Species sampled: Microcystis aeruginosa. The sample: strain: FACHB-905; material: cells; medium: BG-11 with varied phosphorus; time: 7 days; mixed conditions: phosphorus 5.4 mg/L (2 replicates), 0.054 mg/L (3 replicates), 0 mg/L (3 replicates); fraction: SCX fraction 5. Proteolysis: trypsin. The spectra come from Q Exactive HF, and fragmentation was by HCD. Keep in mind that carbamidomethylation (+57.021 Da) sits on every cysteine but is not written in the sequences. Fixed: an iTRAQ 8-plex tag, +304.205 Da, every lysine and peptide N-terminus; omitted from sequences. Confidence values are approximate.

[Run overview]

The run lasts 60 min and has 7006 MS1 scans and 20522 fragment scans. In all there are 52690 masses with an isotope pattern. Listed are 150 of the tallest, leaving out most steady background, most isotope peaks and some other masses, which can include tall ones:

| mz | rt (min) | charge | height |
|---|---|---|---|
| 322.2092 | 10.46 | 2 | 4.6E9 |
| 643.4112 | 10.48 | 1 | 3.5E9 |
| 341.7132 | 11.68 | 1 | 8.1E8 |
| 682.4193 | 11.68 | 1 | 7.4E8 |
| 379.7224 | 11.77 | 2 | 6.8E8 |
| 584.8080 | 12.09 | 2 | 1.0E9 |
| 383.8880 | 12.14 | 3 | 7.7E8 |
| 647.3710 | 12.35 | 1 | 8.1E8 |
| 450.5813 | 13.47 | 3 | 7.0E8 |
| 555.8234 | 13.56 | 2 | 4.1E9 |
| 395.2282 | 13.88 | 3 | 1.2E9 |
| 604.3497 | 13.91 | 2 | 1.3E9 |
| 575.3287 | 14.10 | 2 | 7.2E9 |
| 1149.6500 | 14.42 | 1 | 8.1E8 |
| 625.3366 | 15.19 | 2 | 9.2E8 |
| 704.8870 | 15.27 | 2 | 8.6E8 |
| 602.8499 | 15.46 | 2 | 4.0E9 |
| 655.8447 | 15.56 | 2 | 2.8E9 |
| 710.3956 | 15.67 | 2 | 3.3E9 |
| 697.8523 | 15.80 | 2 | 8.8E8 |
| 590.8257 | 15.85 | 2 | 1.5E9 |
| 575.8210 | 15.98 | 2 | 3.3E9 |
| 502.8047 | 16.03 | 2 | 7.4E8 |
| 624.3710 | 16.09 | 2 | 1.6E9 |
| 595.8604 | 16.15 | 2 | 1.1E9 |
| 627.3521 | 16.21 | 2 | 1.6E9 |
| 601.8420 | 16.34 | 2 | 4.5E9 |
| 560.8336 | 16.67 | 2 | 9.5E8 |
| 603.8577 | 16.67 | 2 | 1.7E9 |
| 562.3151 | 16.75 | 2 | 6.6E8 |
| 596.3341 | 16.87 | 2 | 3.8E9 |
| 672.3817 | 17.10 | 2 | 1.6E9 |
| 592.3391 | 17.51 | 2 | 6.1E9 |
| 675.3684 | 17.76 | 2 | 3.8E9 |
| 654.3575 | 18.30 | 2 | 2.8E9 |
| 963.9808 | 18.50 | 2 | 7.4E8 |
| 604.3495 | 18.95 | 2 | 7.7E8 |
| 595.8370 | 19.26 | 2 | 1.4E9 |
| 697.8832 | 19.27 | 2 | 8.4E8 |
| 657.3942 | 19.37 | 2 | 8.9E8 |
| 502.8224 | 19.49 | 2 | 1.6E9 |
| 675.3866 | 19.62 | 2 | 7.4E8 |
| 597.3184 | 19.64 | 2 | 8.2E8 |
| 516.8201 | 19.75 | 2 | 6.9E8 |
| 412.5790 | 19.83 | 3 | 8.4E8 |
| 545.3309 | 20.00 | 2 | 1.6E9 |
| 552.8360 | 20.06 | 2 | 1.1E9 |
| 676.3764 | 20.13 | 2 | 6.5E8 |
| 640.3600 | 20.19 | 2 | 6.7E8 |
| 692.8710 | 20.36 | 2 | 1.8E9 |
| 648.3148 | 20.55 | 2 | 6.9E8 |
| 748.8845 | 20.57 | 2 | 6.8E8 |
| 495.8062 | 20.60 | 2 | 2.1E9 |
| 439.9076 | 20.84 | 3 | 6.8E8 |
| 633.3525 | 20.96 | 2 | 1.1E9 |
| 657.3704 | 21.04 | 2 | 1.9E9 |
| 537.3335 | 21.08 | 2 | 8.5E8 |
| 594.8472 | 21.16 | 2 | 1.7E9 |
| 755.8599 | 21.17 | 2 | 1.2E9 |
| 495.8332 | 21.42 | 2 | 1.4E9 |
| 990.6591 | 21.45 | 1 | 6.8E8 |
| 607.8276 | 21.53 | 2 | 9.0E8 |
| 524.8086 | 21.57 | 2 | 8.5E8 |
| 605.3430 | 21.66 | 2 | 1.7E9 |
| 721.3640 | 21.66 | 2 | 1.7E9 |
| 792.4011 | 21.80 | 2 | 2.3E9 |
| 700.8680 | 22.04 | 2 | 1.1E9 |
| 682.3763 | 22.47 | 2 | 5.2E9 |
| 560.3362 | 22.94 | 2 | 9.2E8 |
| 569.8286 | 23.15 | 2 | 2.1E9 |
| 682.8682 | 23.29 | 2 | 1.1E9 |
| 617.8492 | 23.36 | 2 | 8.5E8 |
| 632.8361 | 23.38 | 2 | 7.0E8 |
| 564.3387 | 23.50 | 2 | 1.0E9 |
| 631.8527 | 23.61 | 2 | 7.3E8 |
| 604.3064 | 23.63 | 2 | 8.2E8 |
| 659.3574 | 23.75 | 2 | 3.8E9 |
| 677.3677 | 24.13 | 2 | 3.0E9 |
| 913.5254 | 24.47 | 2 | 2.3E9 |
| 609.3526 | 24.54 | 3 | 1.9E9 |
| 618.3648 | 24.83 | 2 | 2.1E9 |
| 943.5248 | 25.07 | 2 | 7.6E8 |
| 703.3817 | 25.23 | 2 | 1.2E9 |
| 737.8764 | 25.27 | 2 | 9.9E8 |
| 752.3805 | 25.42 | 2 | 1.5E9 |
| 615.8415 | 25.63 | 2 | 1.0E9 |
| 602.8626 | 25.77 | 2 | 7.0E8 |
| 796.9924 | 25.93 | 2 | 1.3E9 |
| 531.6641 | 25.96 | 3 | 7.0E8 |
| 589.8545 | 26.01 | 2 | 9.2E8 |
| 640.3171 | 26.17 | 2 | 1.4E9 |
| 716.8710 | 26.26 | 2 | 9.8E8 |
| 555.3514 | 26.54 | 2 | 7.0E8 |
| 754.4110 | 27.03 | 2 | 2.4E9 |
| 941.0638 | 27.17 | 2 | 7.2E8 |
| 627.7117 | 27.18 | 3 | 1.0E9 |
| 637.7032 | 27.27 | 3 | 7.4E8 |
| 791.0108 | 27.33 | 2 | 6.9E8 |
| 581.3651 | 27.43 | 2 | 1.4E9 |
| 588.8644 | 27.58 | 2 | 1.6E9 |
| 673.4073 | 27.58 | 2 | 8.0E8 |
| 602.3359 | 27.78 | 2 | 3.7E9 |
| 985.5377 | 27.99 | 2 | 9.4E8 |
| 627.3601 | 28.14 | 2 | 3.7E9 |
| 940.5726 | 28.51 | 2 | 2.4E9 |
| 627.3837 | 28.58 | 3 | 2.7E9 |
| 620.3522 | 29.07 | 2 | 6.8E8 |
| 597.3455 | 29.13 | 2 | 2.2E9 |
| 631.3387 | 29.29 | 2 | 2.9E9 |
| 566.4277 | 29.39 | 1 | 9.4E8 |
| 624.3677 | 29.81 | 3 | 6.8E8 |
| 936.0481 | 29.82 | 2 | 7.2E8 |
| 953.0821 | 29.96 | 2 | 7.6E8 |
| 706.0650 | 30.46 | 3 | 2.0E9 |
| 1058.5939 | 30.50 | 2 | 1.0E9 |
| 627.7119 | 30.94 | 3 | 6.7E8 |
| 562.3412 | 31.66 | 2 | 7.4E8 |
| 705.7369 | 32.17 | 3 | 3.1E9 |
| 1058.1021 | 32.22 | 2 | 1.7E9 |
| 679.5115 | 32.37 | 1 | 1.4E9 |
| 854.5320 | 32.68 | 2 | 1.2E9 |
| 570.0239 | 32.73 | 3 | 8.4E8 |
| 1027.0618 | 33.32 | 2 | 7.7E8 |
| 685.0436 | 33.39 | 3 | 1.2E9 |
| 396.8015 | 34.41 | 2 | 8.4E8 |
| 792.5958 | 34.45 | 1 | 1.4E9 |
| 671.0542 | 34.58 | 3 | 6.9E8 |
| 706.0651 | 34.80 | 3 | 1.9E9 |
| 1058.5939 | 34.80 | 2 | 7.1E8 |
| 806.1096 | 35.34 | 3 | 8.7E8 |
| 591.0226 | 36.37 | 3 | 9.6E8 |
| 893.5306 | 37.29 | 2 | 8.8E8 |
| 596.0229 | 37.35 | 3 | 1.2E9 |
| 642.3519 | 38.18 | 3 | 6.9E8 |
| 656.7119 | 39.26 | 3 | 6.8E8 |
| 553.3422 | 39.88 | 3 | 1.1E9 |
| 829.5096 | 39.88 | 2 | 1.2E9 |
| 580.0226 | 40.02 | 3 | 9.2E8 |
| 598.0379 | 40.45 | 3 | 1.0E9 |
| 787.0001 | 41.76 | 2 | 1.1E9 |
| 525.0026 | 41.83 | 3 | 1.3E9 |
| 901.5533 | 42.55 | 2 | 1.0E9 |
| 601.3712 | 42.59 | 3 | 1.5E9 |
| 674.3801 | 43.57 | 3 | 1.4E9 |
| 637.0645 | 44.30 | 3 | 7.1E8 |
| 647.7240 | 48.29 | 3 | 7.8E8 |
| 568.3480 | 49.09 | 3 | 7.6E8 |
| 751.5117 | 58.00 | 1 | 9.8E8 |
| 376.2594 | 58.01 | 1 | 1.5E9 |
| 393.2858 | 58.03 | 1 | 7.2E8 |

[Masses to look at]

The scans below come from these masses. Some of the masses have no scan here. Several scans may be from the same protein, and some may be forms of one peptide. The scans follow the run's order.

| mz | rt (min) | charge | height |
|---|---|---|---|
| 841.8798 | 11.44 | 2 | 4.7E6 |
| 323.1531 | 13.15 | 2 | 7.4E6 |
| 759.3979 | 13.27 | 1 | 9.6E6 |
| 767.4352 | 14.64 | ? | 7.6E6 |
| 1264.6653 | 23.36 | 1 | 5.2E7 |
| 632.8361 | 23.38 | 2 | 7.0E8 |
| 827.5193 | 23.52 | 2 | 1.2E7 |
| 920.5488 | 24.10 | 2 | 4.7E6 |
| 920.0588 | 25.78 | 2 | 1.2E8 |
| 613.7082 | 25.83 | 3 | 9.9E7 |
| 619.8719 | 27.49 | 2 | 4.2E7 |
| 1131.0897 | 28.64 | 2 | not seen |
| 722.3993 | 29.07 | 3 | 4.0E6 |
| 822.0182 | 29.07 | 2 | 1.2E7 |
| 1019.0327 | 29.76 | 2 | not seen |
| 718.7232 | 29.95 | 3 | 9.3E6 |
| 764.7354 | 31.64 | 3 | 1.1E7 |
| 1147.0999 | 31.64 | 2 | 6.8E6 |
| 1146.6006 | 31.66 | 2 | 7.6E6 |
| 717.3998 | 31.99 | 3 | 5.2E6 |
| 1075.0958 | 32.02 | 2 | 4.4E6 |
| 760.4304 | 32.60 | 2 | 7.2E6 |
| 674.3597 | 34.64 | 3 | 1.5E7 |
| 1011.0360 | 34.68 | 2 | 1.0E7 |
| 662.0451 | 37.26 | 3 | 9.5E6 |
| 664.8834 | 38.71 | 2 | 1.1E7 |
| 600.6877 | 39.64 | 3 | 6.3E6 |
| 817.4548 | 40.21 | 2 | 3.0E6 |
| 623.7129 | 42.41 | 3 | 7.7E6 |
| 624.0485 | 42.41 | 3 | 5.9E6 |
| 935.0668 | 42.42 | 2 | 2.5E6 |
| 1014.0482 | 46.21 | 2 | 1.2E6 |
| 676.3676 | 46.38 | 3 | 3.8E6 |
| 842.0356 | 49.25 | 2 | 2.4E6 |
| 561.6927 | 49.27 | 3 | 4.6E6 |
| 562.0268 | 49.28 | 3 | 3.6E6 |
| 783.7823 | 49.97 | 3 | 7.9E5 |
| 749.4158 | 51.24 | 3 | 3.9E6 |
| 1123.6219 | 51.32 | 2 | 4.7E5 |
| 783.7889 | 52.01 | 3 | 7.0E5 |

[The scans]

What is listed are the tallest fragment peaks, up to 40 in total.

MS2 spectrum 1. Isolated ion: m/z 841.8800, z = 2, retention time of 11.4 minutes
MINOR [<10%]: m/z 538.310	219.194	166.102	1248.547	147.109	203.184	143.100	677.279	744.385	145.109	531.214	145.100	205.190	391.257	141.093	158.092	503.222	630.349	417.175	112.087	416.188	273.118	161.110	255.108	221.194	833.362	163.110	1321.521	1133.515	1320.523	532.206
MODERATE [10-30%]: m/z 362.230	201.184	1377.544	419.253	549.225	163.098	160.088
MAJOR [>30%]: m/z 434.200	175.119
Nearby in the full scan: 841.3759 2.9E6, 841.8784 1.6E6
Peak labels:
434.200: y4
175.119: y1
362.230: b1
419.253: b2
549.225: y5
1248.547: b10
677.279: y7
744.385: b5
531.214: y5-H2O
391.257: a2
158.092: y1-NH3
630.349: b4
417.175: y4-NH3
112.087: imm. R-NH3
416.188: y4-H2O
273.118: y2-NH3
1321.521: y13 13C
1133.515: b9
1320.523: y13
532.206: y5-NH3
Sequence: GGPNNCTGAN[Deamidated]GSDR picked at isotope +1
Estimated probability: 0.90
Source protein: GTPase Obg (obg, B0JI21)

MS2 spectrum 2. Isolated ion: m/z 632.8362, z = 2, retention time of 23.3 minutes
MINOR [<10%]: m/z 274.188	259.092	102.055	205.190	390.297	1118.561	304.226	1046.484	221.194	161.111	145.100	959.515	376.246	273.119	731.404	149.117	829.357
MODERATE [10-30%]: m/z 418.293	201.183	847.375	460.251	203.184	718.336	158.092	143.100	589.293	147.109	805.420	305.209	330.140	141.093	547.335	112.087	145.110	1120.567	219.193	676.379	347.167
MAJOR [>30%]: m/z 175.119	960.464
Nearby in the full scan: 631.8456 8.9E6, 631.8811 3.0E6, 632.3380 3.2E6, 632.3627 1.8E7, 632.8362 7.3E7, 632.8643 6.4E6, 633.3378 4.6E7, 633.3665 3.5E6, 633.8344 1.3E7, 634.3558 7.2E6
Peak labels:
175.119: y1
418.293: b1
847.375: y7
460.251: y4
718.336: y6
158.092: y1-NH3
589.293: y5
805.420: b4
330.140: y3-NH3
547.335: b2
112.087: imm. R-NH3
676.379: b3
347.167: y3
259.092: EE internal
102.055: imm. E
390.297: a1
273.119: y2-NH3
829.357: y7-H2O
Sequence: IEEELGDR
Estimated probability: 0.99
Source protein: Enolase (eno, B0JMP6)

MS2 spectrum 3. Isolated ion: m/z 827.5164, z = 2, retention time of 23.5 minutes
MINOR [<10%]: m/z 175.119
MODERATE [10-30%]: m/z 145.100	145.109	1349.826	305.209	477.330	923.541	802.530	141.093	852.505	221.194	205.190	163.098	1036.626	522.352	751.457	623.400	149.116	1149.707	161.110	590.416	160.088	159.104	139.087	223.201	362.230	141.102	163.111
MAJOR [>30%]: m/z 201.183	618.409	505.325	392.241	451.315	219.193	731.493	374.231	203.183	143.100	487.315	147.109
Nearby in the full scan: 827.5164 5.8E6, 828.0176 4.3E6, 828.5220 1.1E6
Peak labels:
618.409: b3
505.325: b2
392.241: b1
451.315: y1
731.493: b4
487.315: b2-H2O
305.209: cleaved tag
477.330: a2
923.541: y7
802.530: b5
852.505: y6
1036.626: y8
522.352: y2
751.457: y5
623.400: y3
1149.707: y9
590.416: a3
Sequence: SIIIATGATAK
Estimated probability: 0.99
Source protein: Thioredoxin reductase (MAE_52800, B0JY64)

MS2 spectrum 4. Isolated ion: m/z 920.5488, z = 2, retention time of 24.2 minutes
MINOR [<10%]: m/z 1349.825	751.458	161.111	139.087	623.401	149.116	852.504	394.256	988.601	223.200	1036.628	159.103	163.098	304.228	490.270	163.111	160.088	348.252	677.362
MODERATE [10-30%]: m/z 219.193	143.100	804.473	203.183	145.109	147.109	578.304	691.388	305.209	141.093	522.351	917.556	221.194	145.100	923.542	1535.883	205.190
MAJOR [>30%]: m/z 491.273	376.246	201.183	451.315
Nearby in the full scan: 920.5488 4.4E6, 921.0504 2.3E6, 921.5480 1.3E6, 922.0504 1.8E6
Compared with scan 3, the neutral mass is about 186.06 Da heavier. Shared peaks include scan 3's y1, y2, y3, y5, y6, y7 and y8. Moved by the same mass: scan 3's b1 to 578.304 (b3 here), b2 to 691.388 (b4 here), b3 to 804.473 (b5 here), b4 to 917.556 (b6 here), b5 to 988.601 (b7 here).
Peak labels:
491.273: b2
376.246: b1
451.315: y1
804.473: b5
578.304: b3
691.388: b4
305.209: cleaved tag
522.351: y2
917.556: b6
923.542: y7
1349.825: y11
751.458: y5
623.401: y3
852.504: y6
988.601: b7
1036.628: y8
348.252: a1
Sequence: AN[Deamidated]SIIIATGATAK
Estimated probability: 0.99
Source protein: Thioredoxin reductase (MAE_52800, B0JY64)

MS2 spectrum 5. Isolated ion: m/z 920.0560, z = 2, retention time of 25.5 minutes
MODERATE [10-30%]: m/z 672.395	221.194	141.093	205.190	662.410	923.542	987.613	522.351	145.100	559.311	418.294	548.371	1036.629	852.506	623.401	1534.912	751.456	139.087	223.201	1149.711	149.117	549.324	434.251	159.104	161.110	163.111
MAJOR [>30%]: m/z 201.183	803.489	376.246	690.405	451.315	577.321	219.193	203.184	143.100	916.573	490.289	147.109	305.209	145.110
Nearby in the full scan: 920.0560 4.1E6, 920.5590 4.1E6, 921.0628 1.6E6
Against scan 4, the neutral mass is about 0.99 Da lighter. The peaks in common include scan 4's b1, y1, y2, y3, y5, y6, y7 and y8. Moved by the same mass: that scan's b2 to 490.289, b3 to 577.321, b4 to 690.405, b5 to 803.489, b6 to 916.573.
Peak labels:
803.489: b5
376.246: b1
690.405: b4
451.315: y1
577.321: b3
916.573: b6
490.289: b2
305.209: cleaved tag
672.395: b4-H2O
662.410: a4
923.542: y7
987.613: b7
522.351: y2
559.311: b3-H2O
1036.629: y8
852.506: y6
623.401: y3
751.456: y5
1149.711: y9
549.324: a3
Sequence: ANSIIIATGATAK
Estimated probability: 0.99
Source protein: Thioredoxin reductase (MAE_52800, B0JY64)

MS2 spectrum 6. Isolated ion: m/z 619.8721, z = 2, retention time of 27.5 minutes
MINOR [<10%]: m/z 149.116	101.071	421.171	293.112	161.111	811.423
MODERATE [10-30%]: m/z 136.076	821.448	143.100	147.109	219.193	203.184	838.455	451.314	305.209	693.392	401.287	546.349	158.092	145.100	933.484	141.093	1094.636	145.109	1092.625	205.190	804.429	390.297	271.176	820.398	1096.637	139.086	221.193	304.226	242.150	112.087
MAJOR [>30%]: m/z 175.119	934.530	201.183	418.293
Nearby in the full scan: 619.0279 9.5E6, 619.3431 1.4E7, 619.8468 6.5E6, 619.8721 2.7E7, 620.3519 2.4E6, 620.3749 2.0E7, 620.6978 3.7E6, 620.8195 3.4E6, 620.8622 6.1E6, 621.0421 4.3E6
Peak labels:
175.119: y1
934.530: b5-NH3
418.293: b1
136.076: imm. Y
821.448: y6
838.455: b4
305.209: cleaved tag
693.392: y5
401.287: y3
546.349: b2
158.092: y1-NH3
804.429: y6-NH3
390.297: a1
271.176: y2-NH3
112.087: imm. R-NH3
101.071: imm. Q
421.171: QYE internal
293.112: YE internal
Sequence: IQYELIR
Estimated probability: 0.95
Source protein: ATP-dependent DNA helicase (pcrA, B0JUH2)

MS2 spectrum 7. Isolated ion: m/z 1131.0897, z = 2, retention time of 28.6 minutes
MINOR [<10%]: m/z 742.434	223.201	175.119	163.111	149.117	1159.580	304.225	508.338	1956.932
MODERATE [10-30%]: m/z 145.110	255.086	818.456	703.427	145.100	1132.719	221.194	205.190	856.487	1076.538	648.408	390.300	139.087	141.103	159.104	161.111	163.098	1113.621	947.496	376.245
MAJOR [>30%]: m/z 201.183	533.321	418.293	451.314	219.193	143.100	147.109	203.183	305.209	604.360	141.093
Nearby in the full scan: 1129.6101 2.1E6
Peak labels:
533.321: b2
418.293: b1
451.314: y1
305.209: cleaved tag
604.360: b3
818.456: b5
703.427: b4
856.487: y4
1076.538: b7
390.300: a1
947.496: b6
742.434: y3
1159.580: b8-H2O
Sequence: IDAVDEETIDNYQK
Estimated probability: 0.99
Source protein: GTPase Obg (obg, B0JI21)

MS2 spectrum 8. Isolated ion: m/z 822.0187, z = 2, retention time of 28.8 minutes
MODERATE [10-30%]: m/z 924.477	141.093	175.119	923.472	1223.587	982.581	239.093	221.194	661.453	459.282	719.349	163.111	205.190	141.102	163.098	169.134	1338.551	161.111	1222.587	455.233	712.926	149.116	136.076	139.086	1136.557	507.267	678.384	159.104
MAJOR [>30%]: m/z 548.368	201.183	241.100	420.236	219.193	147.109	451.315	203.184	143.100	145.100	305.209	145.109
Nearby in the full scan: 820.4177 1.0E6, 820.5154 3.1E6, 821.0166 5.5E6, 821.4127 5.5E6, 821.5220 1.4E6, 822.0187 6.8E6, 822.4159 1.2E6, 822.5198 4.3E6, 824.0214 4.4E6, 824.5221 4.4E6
Peak labels:
548.368: y2
451.315: y1
305.209: cleaved tag
982.581: b7
661.453: y3
459.282: b2
Sequence: PGPVLVDIPK
Estimated probability: 0.60
Source protein: Acetolactate synthase (ilvG, B0JX05), if the peptide is right

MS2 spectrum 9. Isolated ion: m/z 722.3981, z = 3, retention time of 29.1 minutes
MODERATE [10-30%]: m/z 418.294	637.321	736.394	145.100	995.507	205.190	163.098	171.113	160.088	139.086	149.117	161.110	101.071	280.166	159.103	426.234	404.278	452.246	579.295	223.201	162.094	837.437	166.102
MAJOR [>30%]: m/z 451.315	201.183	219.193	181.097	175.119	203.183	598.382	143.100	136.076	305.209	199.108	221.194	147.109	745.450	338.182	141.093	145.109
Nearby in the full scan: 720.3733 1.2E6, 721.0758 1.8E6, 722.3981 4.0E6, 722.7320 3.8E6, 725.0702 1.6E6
Peak labels:
451.315: y1
598.382: y2
305.209: cleaved tag
745.450: y3
637.321: b3
736.394: b4
995.507: b7
101.071: imm. Q
426.234: PTVQ internal
452.246: b1
837.437: b5
Sequence: M[Oxidation]GQVTGTPTVQFFK
Estimated probability: 0.99
Source protein: Thioredoxin reductase (MAE_52800, B0JY64)

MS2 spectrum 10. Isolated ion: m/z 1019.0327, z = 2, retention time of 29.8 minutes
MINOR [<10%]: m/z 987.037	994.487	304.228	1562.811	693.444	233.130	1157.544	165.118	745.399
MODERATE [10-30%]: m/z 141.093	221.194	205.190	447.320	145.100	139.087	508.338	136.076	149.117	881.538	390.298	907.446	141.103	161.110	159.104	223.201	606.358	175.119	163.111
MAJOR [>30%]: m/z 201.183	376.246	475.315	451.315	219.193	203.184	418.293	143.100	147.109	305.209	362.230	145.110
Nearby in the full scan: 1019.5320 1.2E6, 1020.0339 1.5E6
Peak labels: none made
Sequence: no reliable match

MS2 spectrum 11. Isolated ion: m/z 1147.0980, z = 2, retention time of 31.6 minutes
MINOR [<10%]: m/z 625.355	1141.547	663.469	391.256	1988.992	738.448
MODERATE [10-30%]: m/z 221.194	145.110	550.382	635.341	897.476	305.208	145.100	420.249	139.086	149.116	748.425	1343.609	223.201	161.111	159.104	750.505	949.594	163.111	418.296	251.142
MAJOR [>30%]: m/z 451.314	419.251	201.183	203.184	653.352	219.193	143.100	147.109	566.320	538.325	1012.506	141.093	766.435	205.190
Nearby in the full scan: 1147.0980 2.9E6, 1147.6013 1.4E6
Peak labels:
451.314: y1
419.251: b1
653.352: b3
566.320: b2
538.325: a2
1012.506: b6
766.435: b4
550.382: y2
635.341: b3-H2O
897.476: b5
305.208: cleaved tag
748.425: b4-H2O
1343.609: b9
750.505: y4
949.594: y6
625.355: a3
1141.547: b7
663.469: y3
391.256: a1
Sequence: NFSIMDESDAQSLVK picked at isotope +1
Estimated probability: 0.99
Source protein: ATP-dependent DNA helicase (pcrA, B0JUH2)

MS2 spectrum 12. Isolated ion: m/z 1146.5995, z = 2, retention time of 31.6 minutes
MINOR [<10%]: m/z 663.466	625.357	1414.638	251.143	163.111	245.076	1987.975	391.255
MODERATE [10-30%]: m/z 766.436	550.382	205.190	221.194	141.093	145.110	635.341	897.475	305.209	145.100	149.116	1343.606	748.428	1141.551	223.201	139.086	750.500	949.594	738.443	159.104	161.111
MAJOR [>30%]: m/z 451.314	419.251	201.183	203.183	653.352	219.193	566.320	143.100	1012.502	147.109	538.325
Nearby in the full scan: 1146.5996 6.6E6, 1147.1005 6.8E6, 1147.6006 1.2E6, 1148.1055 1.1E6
Peak labels:
451.314: y1
419.251: b1
653.352: b3
566.320: b2
1012.502: b6
538.325: a2
766.436: b4
550.382: y2
635.341: b3-H2O
897.475: b5
305.209: cleaved tag
1343.606: b9
748.428: b4-H2O
1141.551: b7
750.500: y4
949.594: y6
738.443: a4
663.466: y3
625.357: a3
1414.638: b10
245.076: DE internal
391.255: a1
Sequence: NFSIMDESDAQSLVK
Estimated probability: 0.99
Source protein: ATP-dependent DNA helicase (pcrA, B0JUH2)

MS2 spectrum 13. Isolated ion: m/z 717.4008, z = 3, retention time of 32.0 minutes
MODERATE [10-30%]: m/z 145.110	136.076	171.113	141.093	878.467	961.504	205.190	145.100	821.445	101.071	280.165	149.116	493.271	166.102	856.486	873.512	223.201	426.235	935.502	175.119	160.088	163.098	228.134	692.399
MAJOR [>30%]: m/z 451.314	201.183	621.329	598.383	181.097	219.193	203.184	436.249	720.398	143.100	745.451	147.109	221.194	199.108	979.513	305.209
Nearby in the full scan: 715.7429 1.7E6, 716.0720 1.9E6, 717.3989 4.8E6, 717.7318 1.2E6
Peak labels:
451.314: y1
621.329: b3
598.383: y2
436.249: b1
720.398: b4
745.451: y3
979.513: b7
305.209: cleaved tag
878.467: b6
961.504: b7-H2O
821.445: b5
101.071: imm. Q
493.271: b2
856.486: y4-NH3
873.512: y4
426.235: PTVQ internal
692.399: a4
Sequence: MGQVTGTPTVQFFK picked at isotope +1
Estimated probability: 0.99
Source protein: Thioredoxin reductase (MAE_52800, B0JY64)

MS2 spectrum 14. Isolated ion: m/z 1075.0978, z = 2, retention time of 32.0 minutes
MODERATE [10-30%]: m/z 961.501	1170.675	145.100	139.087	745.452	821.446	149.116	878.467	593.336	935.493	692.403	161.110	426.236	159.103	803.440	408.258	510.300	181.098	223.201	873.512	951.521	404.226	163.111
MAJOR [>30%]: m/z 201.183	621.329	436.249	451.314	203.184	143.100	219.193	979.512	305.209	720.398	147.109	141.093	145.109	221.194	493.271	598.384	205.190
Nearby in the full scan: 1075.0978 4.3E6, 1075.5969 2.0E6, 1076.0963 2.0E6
Against scan 9, the neutral mass is about 15.99 Da lighter. Shared peaks include scan 9's y1, y2 and y3. Shifted by that mass: scan 9's b1 to 436.249, b3 to 621.329, b4 to 720.398, b5 to 821.446, b7 to 979.512.
Peak labels:
621.329: b3
436.249: b1
451.314: y1
979.512: b7
305.209: cleaved tag
720.398: b4
493.271: b2
598.384: y2
961.501: b7-H2O
1170.675: y7
745.452: y3
821.446: b5
878.467: b6
593.336: a3
692.403: a4
803.440: b5-H2O
408.258: a1
873.512: y4
951.521: a7
Sequence: MGQVTGTPTVQFFK
Estimated probability: 0.99
Source protein: Thioredoxin reductase (MAE_52800, B0JY64)

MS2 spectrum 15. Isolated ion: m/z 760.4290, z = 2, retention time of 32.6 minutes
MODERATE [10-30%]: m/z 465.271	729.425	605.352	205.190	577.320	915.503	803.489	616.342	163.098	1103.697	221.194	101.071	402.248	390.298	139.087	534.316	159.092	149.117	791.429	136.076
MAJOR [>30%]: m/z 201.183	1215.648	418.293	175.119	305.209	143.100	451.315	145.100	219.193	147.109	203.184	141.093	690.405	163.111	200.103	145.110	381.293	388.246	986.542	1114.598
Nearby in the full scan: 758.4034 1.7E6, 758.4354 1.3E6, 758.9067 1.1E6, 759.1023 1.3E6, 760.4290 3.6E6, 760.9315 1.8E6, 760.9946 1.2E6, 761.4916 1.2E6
Peak labels:
175.119: y1
986.542: y8
1114.598: y9
729.425: y6
605.352: b3
915.503: y7
616.342: y5
101.071: imm. Q
534.316: b2
159.092: imm. W
791.429: b4
Sequence: TQAWLAQIER
Estimated probability: 0.99
Source protein: Acetolactate synthase (ilvG, B0JX05)

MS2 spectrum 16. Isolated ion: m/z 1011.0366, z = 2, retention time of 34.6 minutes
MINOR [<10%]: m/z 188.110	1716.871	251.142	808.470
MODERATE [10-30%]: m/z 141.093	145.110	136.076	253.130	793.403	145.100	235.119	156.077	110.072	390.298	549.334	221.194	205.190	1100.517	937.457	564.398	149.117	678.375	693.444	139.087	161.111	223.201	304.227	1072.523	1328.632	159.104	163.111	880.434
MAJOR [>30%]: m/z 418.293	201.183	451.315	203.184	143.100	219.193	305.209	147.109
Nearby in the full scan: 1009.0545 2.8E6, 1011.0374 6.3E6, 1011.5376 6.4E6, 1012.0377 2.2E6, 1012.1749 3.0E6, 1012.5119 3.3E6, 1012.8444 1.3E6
Peak labels:
418.293: b1
451.315: y1
305.209: cleaved tag
136.076: imm. Y
793.403: b4
390.298: a1
549.334: b2
1100.517: b7
937.457: b6
564.398: y2
678.375: b3
693.444: y3
1072.523: a7
1328.632: b9
880.434: b5
808.470: y4
Sequence: IMEDSGYIDELK
Estimated probability: 0.99
Source protein: ATP-dependent DNA helicase (pcrA, B0JUH2)

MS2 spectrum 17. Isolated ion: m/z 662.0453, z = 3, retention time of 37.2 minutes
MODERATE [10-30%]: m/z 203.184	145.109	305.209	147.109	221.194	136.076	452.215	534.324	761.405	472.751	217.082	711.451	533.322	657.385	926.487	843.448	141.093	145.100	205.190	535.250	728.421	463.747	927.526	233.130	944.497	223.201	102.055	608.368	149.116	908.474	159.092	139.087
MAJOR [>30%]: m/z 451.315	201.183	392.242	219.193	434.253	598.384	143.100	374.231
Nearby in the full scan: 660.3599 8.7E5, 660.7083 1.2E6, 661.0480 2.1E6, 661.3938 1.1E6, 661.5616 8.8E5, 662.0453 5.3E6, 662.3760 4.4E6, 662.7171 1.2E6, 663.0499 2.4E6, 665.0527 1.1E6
Peak labels:
451.315: y1
392.242: b1
598.384: y2
305.209: cleaved tag
452.215: PPAAD internal
657.385: b4
926.487: b7-H2O
843.448: b6
728.421: b5
944.497: b7
102.055: imm. E
Sequence: SPPAADTLSELFK
Estimated probability: 0.99
Source protein: Histidine biosynthesis bifunctional protein HisIE (hisI, B0JSB8)

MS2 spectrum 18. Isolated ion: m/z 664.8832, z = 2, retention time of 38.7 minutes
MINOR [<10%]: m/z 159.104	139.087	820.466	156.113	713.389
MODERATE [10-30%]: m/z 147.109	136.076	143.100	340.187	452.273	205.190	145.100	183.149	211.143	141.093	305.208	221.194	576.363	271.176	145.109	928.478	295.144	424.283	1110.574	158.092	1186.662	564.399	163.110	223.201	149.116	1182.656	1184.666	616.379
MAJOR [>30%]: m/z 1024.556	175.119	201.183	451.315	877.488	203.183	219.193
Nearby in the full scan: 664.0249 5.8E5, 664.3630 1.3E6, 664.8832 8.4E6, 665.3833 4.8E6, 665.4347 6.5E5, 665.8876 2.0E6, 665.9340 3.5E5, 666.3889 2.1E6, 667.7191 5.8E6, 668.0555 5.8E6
Peak labels:
175.119: y1
877.488: y9
452.273: b1
271.176: y2-NH3
928.478: b7
424.283: a1
158.092: y1-NH3
616.379: y6
820.466: y8
713.389: b4
Sequence: FGGFASGLLR
Estimated probability: 0.99
Source protein: Uncharacterized protein (MAE_06600, B0JPH1)

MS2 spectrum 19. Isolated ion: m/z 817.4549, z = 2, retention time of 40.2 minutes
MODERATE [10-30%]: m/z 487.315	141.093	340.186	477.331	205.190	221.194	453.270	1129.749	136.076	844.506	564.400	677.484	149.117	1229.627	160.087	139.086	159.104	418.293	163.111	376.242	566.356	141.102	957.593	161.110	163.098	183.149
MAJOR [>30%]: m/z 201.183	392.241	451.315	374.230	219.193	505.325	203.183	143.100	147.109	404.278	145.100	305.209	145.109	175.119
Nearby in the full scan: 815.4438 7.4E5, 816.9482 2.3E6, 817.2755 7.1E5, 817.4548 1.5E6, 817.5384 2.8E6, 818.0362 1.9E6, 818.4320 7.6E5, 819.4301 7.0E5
Peak labels: none made
Sequence: unknown

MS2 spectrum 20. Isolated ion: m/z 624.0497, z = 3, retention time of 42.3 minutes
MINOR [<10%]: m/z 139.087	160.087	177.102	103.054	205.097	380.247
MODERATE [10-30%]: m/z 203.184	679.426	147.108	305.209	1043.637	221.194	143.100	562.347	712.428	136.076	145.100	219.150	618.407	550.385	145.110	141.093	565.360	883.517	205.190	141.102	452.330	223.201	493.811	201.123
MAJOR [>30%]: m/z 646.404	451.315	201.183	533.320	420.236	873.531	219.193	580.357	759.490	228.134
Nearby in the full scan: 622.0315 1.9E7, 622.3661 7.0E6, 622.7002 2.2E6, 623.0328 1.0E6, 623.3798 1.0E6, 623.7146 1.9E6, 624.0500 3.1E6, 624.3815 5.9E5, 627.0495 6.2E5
Peak labels:
646.404: b3
451.315: y1
533.320: b2
420.236: b1
873.531: b5
580.357: y2
759.490: b4
228.134: LN internal
679.426: y3
305.209: cleaved tag
1043.637: b7
562.347: y2-H2O
618.407: a3
883.517: y5
177.102: GF-CO internal
205.097: GF internal
Sequence: DLLLNLGFVEK picked at isotope +1
Estimated probability: 0.99
Source protein: Glutamine-dependent NAD(+) synthetase (nadE, B0JMM9)

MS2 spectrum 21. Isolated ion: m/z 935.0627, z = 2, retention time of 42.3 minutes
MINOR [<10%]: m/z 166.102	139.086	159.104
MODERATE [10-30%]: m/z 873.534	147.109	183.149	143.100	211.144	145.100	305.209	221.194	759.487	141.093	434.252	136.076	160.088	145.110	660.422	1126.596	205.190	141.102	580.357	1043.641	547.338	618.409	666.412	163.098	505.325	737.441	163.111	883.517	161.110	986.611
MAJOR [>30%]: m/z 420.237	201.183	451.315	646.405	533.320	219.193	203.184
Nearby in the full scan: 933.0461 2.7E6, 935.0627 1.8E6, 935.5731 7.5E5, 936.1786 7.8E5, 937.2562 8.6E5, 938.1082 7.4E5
Peak labels:
420.237: b1
451.315: y1
646.405: b3
533.320: b2
873.534: b5
305.209: cleaved tag
759.487: b4
580.357: y2
1043.641: b7
618.409: a3
505.325: a2
883.517: y5
986.611: b6
Sequence: DLLLNLGFVEK
Estimated probability: 0.99
Source protein: Glutamine-dependent NAD(+) synthetase (nadE, B0JMM9)

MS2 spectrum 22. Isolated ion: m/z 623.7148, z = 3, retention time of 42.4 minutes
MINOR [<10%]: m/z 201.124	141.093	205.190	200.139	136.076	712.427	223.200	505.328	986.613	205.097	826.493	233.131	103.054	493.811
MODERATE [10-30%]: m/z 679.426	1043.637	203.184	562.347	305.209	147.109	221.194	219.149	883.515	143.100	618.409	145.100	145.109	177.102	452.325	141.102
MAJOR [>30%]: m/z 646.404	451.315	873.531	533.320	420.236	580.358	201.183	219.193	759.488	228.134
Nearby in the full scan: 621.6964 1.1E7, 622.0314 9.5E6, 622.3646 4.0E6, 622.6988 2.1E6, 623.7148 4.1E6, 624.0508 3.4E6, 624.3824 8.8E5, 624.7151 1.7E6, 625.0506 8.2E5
The same neutral mass as scan 21, in a different charge state and at about the same time. Shared peaks include that scan's b3, b4, b5, b6, b7, y1, y2 and y5.
Peak labels:
646.404: b3
451.315: y1
873.531: b5
533.320: b2
420.236: b1
580.358: y2
759.488: b4
228.134: LN internal
679.426: y3
1043.637: b7
562.347: y2-H2O
305.209: cleaved tag
883.515: y5
618.409: a3
177.102: GF-CO internal
200.139: LN-CO internal
505.328: a2
986.613: b6
205.097: GF internal
826.493: y4
Sequence: DLLLNLGFVEK
Estimated probability: 0.99
Source protein: Glutamine-dependent NAD(+) synthetase (nadE, B0JMM9)

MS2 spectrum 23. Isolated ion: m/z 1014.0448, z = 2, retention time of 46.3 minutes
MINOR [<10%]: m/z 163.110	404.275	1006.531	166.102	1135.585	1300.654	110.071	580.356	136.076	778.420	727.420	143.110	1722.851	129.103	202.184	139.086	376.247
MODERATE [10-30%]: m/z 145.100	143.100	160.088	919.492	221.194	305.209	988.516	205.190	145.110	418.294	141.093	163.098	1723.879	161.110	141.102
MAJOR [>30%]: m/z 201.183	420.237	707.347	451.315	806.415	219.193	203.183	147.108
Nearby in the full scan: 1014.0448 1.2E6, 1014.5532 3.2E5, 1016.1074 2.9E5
Peak labels:
420.237: b1
707.347: b4
451.315: y1
806.415: b5
919.492: b6
305.209: cleaved tag
988.516: b7-H2O
1006.531: b7
1135.585: b8-H2O
1300.654: b9
580.356: y2
778.420: a5
727.420: y3
Sequence: DTGEVLSFFFEK
Estimated probability: 0.99
Source protein: Leucine--tRNA ligase (leuS, B0JTS8)

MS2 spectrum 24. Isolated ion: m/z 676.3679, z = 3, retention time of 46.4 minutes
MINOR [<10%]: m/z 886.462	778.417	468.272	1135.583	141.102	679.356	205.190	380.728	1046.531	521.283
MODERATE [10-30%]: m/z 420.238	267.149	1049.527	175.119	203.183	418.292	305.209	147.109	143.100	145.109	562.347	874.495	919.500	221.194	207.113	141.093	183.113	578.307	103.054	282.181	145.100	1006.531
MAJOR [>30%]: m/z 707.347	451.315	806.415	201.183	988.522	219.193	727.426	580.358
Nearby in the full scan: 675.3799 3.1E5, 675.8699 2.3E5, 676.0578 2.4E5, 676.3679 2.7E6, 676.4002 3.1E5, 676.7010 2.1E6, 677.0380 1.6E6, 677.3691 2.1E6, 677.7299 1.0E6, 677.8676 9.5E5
The same neutral mass as scan 23, at another charge and at about the same time. Recurring here: scan 23's b1, b4, b5, b6, b7, y1, y2 and y3.
Peak labels:
707.347: b4
451.315: y1
806.415: b5
988.522: b7-H2O
727.426: y3
580.358: y2
420.238: b1
305.209: cleaved tag
562.347: y2-H2O
874.495: y4
919.500: b6
578.307: b3
1006.531: b7
778.417: a5
1135.583: b8-H2O
679.356: a4
521.283: b2
Sequence: DTGEVLSFFFEK
Estimated probability: 0.99
Source protein: Leucine--tRNA ligase (leuS, B0JTS8)

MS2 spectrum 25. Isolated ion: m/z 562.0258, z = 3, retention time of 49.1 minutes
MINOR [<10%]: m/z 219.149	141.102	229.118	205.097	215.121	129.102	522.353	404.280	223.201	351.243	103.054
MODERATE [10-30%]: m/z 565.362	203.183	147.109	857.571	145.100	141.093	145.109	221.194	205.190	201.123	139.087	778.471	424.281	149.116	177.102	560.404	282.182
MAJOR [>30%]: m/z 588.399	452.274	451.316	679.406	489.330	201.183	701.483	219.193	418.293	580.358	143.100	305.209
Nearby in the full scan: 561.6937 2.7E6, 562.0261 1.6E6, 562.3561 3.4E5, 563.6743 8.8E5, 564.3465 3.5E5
Peak labels:
588.399: b3
451.316: y1
489.330: b2
701.483: b4
418.293: b1
580.358: y2
305.209: cleaved tag
857.571: b6
560.404: a3
Sequence: LAVLVGFVEK picked at isotope +1
Estimated probability: 0.99
Source protein: Glutamine-dependent NAD(+) synthetase (nadE, B0JMM9)

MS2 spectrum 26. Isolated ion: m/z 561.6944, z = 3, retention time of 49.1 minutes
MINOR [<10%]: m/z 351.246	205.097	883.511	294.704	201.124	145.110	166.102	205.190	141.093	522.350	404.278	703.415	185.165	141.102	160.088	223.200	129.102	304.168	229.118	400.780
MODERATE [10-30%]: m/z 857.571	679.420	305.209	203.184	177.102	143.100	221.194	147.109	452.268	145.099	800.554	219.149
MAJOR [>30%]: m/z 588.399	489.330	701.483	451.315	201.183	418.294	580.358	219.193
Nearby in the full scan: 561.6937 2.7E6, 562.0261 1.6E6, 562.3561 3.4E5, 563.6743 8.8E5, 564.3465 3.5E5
Peak labels:
588.399: b3
489.330: b2
701.483: b4
451.315: y1
418.294: b1
580.358: y2
857.571: b6
679.420: y3
305.209: cleaved tag
177.102: GF-CO internal
800.554: b5
205.097: GF internal
883.511: y5
201.124: VE-CO internal
229.118: VE internal
Sequence: LAVLVGFVEK
Estimated probability: 0.99
Source protein: Glutamine-dependent NAD(+) synthetase (nadE, B0JMM9)

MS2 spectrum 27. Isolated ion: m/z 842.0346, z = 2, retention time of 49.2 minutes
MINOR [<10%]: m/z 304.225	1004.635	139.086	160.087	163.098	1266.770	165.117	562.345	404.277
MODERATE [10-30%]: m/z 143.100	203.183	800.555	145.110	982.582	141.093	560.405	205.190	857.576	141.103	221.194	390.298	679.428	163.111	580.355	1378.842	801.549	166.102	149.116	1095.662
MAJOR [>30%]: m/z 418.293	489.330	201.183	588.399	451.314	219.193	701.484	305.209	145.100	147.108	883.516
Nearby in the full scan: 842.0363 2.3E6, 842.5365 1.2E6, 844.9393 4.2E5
Same neutral mass as scan 26, in a different charge state and at about the same time. Shared peaks include that scan's b3, b4, b5, b6, y1, y2, y3 and y5.
Peak labels:
418.293: b1
489.330: b2
588.399: b3
451.314: y1
701.484: b4
305.209: cleaved tag
883.516: y5
800.555: b5
982.582: y6
560.405: a3
857.576: b6
390.298: a1
679.428: y3
580.355: y2
1095.662: y7
1004.635: b7
562.345: y2-H2O
Sequence: LAVLVGFVEK
Estimated probability: 0.99
Source protein: Glutamine-dependent NAD(+) synthetase (nadE, B0JMM9)

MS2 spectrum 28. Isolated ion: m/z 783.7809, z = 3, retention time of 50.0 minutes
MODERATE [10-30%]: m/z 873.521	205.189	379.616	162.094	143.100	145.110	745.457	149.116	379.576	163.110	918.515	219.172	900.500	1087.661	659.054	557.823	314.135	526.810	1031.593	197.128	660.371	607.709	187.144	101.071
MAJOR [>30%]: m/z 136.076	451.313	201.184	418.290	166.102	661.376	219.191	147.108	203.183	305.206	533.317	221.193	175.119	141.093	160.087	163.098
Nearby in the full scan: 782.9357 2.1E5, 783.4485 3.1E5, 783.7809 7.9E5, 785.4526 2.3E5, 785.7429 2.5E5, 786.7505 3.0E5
Peak labels:
418.290: b1
661.376: b3
533.317: b2
175.119: y1
873.521: y8
745.457: y7
918.515: b6
900.500: b6-H2O
1087.661: y10
1031.593: b7
101.071: imm. Q
Sequence: LN[Deamidated]QIGSLTETLQTIALATR picked at isotope +1
Estimated probability: 0.65
Source protein: Enolase (eno, B0JMP6), if the peptide is right

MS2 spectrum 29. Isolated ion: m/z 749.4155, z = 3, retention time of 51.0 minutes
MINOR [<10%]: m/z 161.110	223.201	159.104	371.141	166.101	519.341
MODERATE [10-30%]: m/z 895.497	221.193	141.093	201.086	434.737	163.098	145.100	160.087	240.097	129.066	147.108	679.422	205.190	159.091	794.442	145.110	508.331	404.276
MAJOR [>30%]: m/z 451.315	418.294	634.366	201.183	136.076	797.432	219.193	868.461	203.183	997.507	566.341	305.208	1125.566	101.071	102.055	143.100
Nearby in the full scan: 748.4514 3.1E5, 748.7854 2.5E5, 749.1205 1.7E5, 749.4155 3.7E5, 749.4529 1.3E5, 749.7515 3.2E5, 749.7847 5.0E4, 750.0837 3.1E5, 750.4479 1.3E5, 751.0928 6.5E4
Peak labels:
451.315: y1
418.294: b1
634.366: b3
136.076: imm. Y
797.432: b4
868.461: b5
997.507: b6
566.341: y2
305.208: cleaved tag
1125.566: b7
101.071: imm. Q
102.055: imm. E
895.497: y5
201.086: AE internal
679.422: y3
794.442: y4
519.341: b2
Sequence: ITDYAEQLLTDLDK
Estimated probability: 0.99
Source protein: Leucine--tRNA ligase (leuS, B0JTS8)

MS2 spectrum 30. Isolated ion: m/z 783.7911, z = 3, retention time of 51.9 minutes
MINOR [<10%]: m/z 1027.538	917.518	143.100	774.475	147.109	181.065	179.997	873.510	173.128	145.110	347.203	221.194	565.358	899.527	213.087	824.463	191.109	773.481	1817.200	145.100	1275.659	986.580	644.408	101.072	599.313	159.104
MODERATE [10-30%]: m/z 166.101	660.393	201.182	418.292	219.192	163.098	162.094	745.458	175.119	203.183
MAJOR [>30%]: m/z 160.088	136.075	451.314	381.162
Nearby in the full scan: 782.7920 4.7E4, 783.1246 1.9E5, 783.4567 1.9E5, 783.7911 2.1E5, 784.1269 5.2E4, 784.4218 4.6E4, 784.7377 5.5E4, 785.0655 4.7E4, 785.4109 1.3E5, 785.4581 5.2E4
Peak labels:
660.393: b3
418.292: b1
745.458: y7
175.119: y1
917.518: b6
873.510: y8
347.203: y3
899.527: b6-H2O
773.481: b4
986.580: y9
644.408: y6
101.072: imm. Q
Sequence: LNQIGSLTETLQTIALATR picked at isotope +2
Estimated probability: 0.99
Source protein: Enolase (eno, B0JMP6)

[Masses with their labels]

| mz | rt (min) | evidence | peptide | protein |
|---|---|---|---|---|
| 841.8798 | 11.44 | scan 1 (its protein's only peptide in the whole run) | GGPNNCTGAN[Deamidated]GSDR picked at isotope +1 | obg (rests on one peptide) |
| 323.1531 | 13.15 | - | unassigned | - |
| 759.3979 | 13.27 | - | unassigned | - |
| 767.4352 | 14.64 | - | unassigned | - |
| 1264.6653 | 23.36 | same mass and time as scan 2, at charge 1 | IEEELGDR | eno |
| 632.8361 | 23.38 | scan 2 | IEEELGDR | eno |
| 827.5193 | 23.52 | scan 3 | SIIIATGATAK | Thioredoxin reductase (B0JY64) |
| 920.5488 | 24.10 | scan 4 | AN[Deamidated]SIIIATGATAK | Thioredoxin reductase (B0JY64) |
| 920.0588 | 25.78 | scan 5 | ANSIIIATGATAK | Thioredoxin reductase (B0JY64) |
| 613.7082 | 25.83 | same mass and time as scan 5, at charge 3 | ANSIIIATGATAK | Thioredoxin reductase (B0JY64) |
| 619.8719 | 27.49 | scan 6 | IQYELIR | pcrA |
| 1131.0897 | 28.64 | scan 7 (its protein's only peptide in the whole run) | IDAVDEETIDNYQK | obg (rests on one peptide) |
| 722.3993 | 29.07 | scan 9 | M[Oxidation]GQVTGTPTVQFFK | Thioredoxin reductase (B0JY64) |
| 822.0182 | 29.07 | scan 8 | PGPVLVDIPK (uncertain) | ilvG, if the peptide is right |
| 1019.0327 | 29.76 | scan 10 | unassigned | - |
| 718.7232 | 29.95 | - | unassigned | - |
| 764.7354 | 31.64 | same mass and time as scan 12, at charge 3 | NFSIMDESDAQSLVK | pcrA |
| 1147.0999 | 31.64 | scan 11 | NFSIMDESDAQSLVK picked at isotope +1 | pcrA |
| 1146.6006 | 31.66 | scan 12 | NFSIMDESDAQSLVK | pcrA |
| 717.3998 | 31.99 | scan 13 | MGQVTGTPTVQFFK picked at isotope +1 | Thioredoxin reductase (B0JY64) |
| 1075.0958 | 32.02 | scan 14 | MGQVTGTPTVQFFK | Thioredoxin reductase (B0JY64) |
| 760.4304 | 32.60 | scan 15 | TQAWLAQIER | ilvG |
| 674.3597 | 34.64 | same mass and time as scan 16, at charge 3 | IMEDSGYIDELK | pcrA |
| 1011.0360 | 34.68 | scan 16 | IMEDSGYIDELK | pcrA |
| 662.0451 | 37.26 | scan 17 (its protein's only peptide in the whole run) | SPPAADTLSELFK | hisI (rests on one peptide) |
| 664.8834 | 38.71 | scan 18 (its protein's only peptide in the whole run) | FGGFASGLLR | Uncharacterized protein (B0JPH1) (rests on one peptide) |
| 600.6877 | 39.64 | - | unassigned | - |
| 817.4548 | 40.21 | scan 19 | unassigned | - |
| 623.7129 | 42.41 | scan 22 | DLLLNLGFVEK | nadE |
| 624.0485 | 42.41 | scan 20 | DLLLNLGFVEK picked at isotope +1 | nadE |
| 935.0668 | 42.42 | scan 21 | DLLLNLGFVEK | nadE |
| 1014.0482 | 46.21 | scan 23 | DTGEVLSFFFEK | leuS |
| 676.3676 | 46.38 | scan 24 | DTGEVLSFFFEK | leuS |
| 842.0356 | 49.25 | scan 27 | LAVLVGFVEK | nadE |
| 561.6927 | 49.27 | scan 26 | LAVLVGFVEK | nadE |
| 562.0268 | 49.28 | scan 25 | LAVLVGFVEK picked at isotope +1 | nadE |
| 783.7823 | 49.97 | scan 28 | LN[Deamidated]QIGSLTETLQTIALATR picked at isotope +1 (uncertain) | eno, if the peptide is right |
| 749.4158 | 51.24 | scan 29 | ITDYAEQLLTDLDK | leuS |
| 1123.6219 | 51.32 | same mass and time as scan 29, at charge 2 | ITDYAEQLLTDLDK | leuS |
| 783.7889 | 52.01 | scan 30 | LNQIGSLTETLQTIALATR picked at isotope +2 | eno |

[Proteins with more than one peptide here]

- Scans 1 and 7: 2 peptides of GTPase Obg (obg, B0JI21). These scans cover residues 73-86 and 282-295 of its 342 residues.
- Scans 2 and 30: 2 peptides of Enolase (eno, B0JMP6). These scans cover residues 341-359 and 410-417 of its 432 residues. Scan 28 may belong here too.
- Scans 3, 4, 5, 9, 13 and 14: 3 peptides of Thioredoxin reductase (MAE_52800, B0JY64). These scans cover residues 107-119 and 414-427 of its 452 residues.
- Scans 6, 11, 12 and 16: 3 peptides of ATP-dependent DNA helicase (pcrA, B0JUH2). These scans cover residues 146-160, 266-272 and 542-553 of its 773 residues.
- Scans 20, 21, 22, 25, 26 and 27: 2 peptides of Glutamine-dependent NAD(+) synthetase (nadE, B0JMM9). These scans cover residues 51-61 and 77-86 of its 552 residues.
- Scans 23, 24 and 29: 2 peptides of Leucine--tRNA ligase (leuS, B0JTS8). These scans cover residues 194-207 and 601-612 of its 850 residues.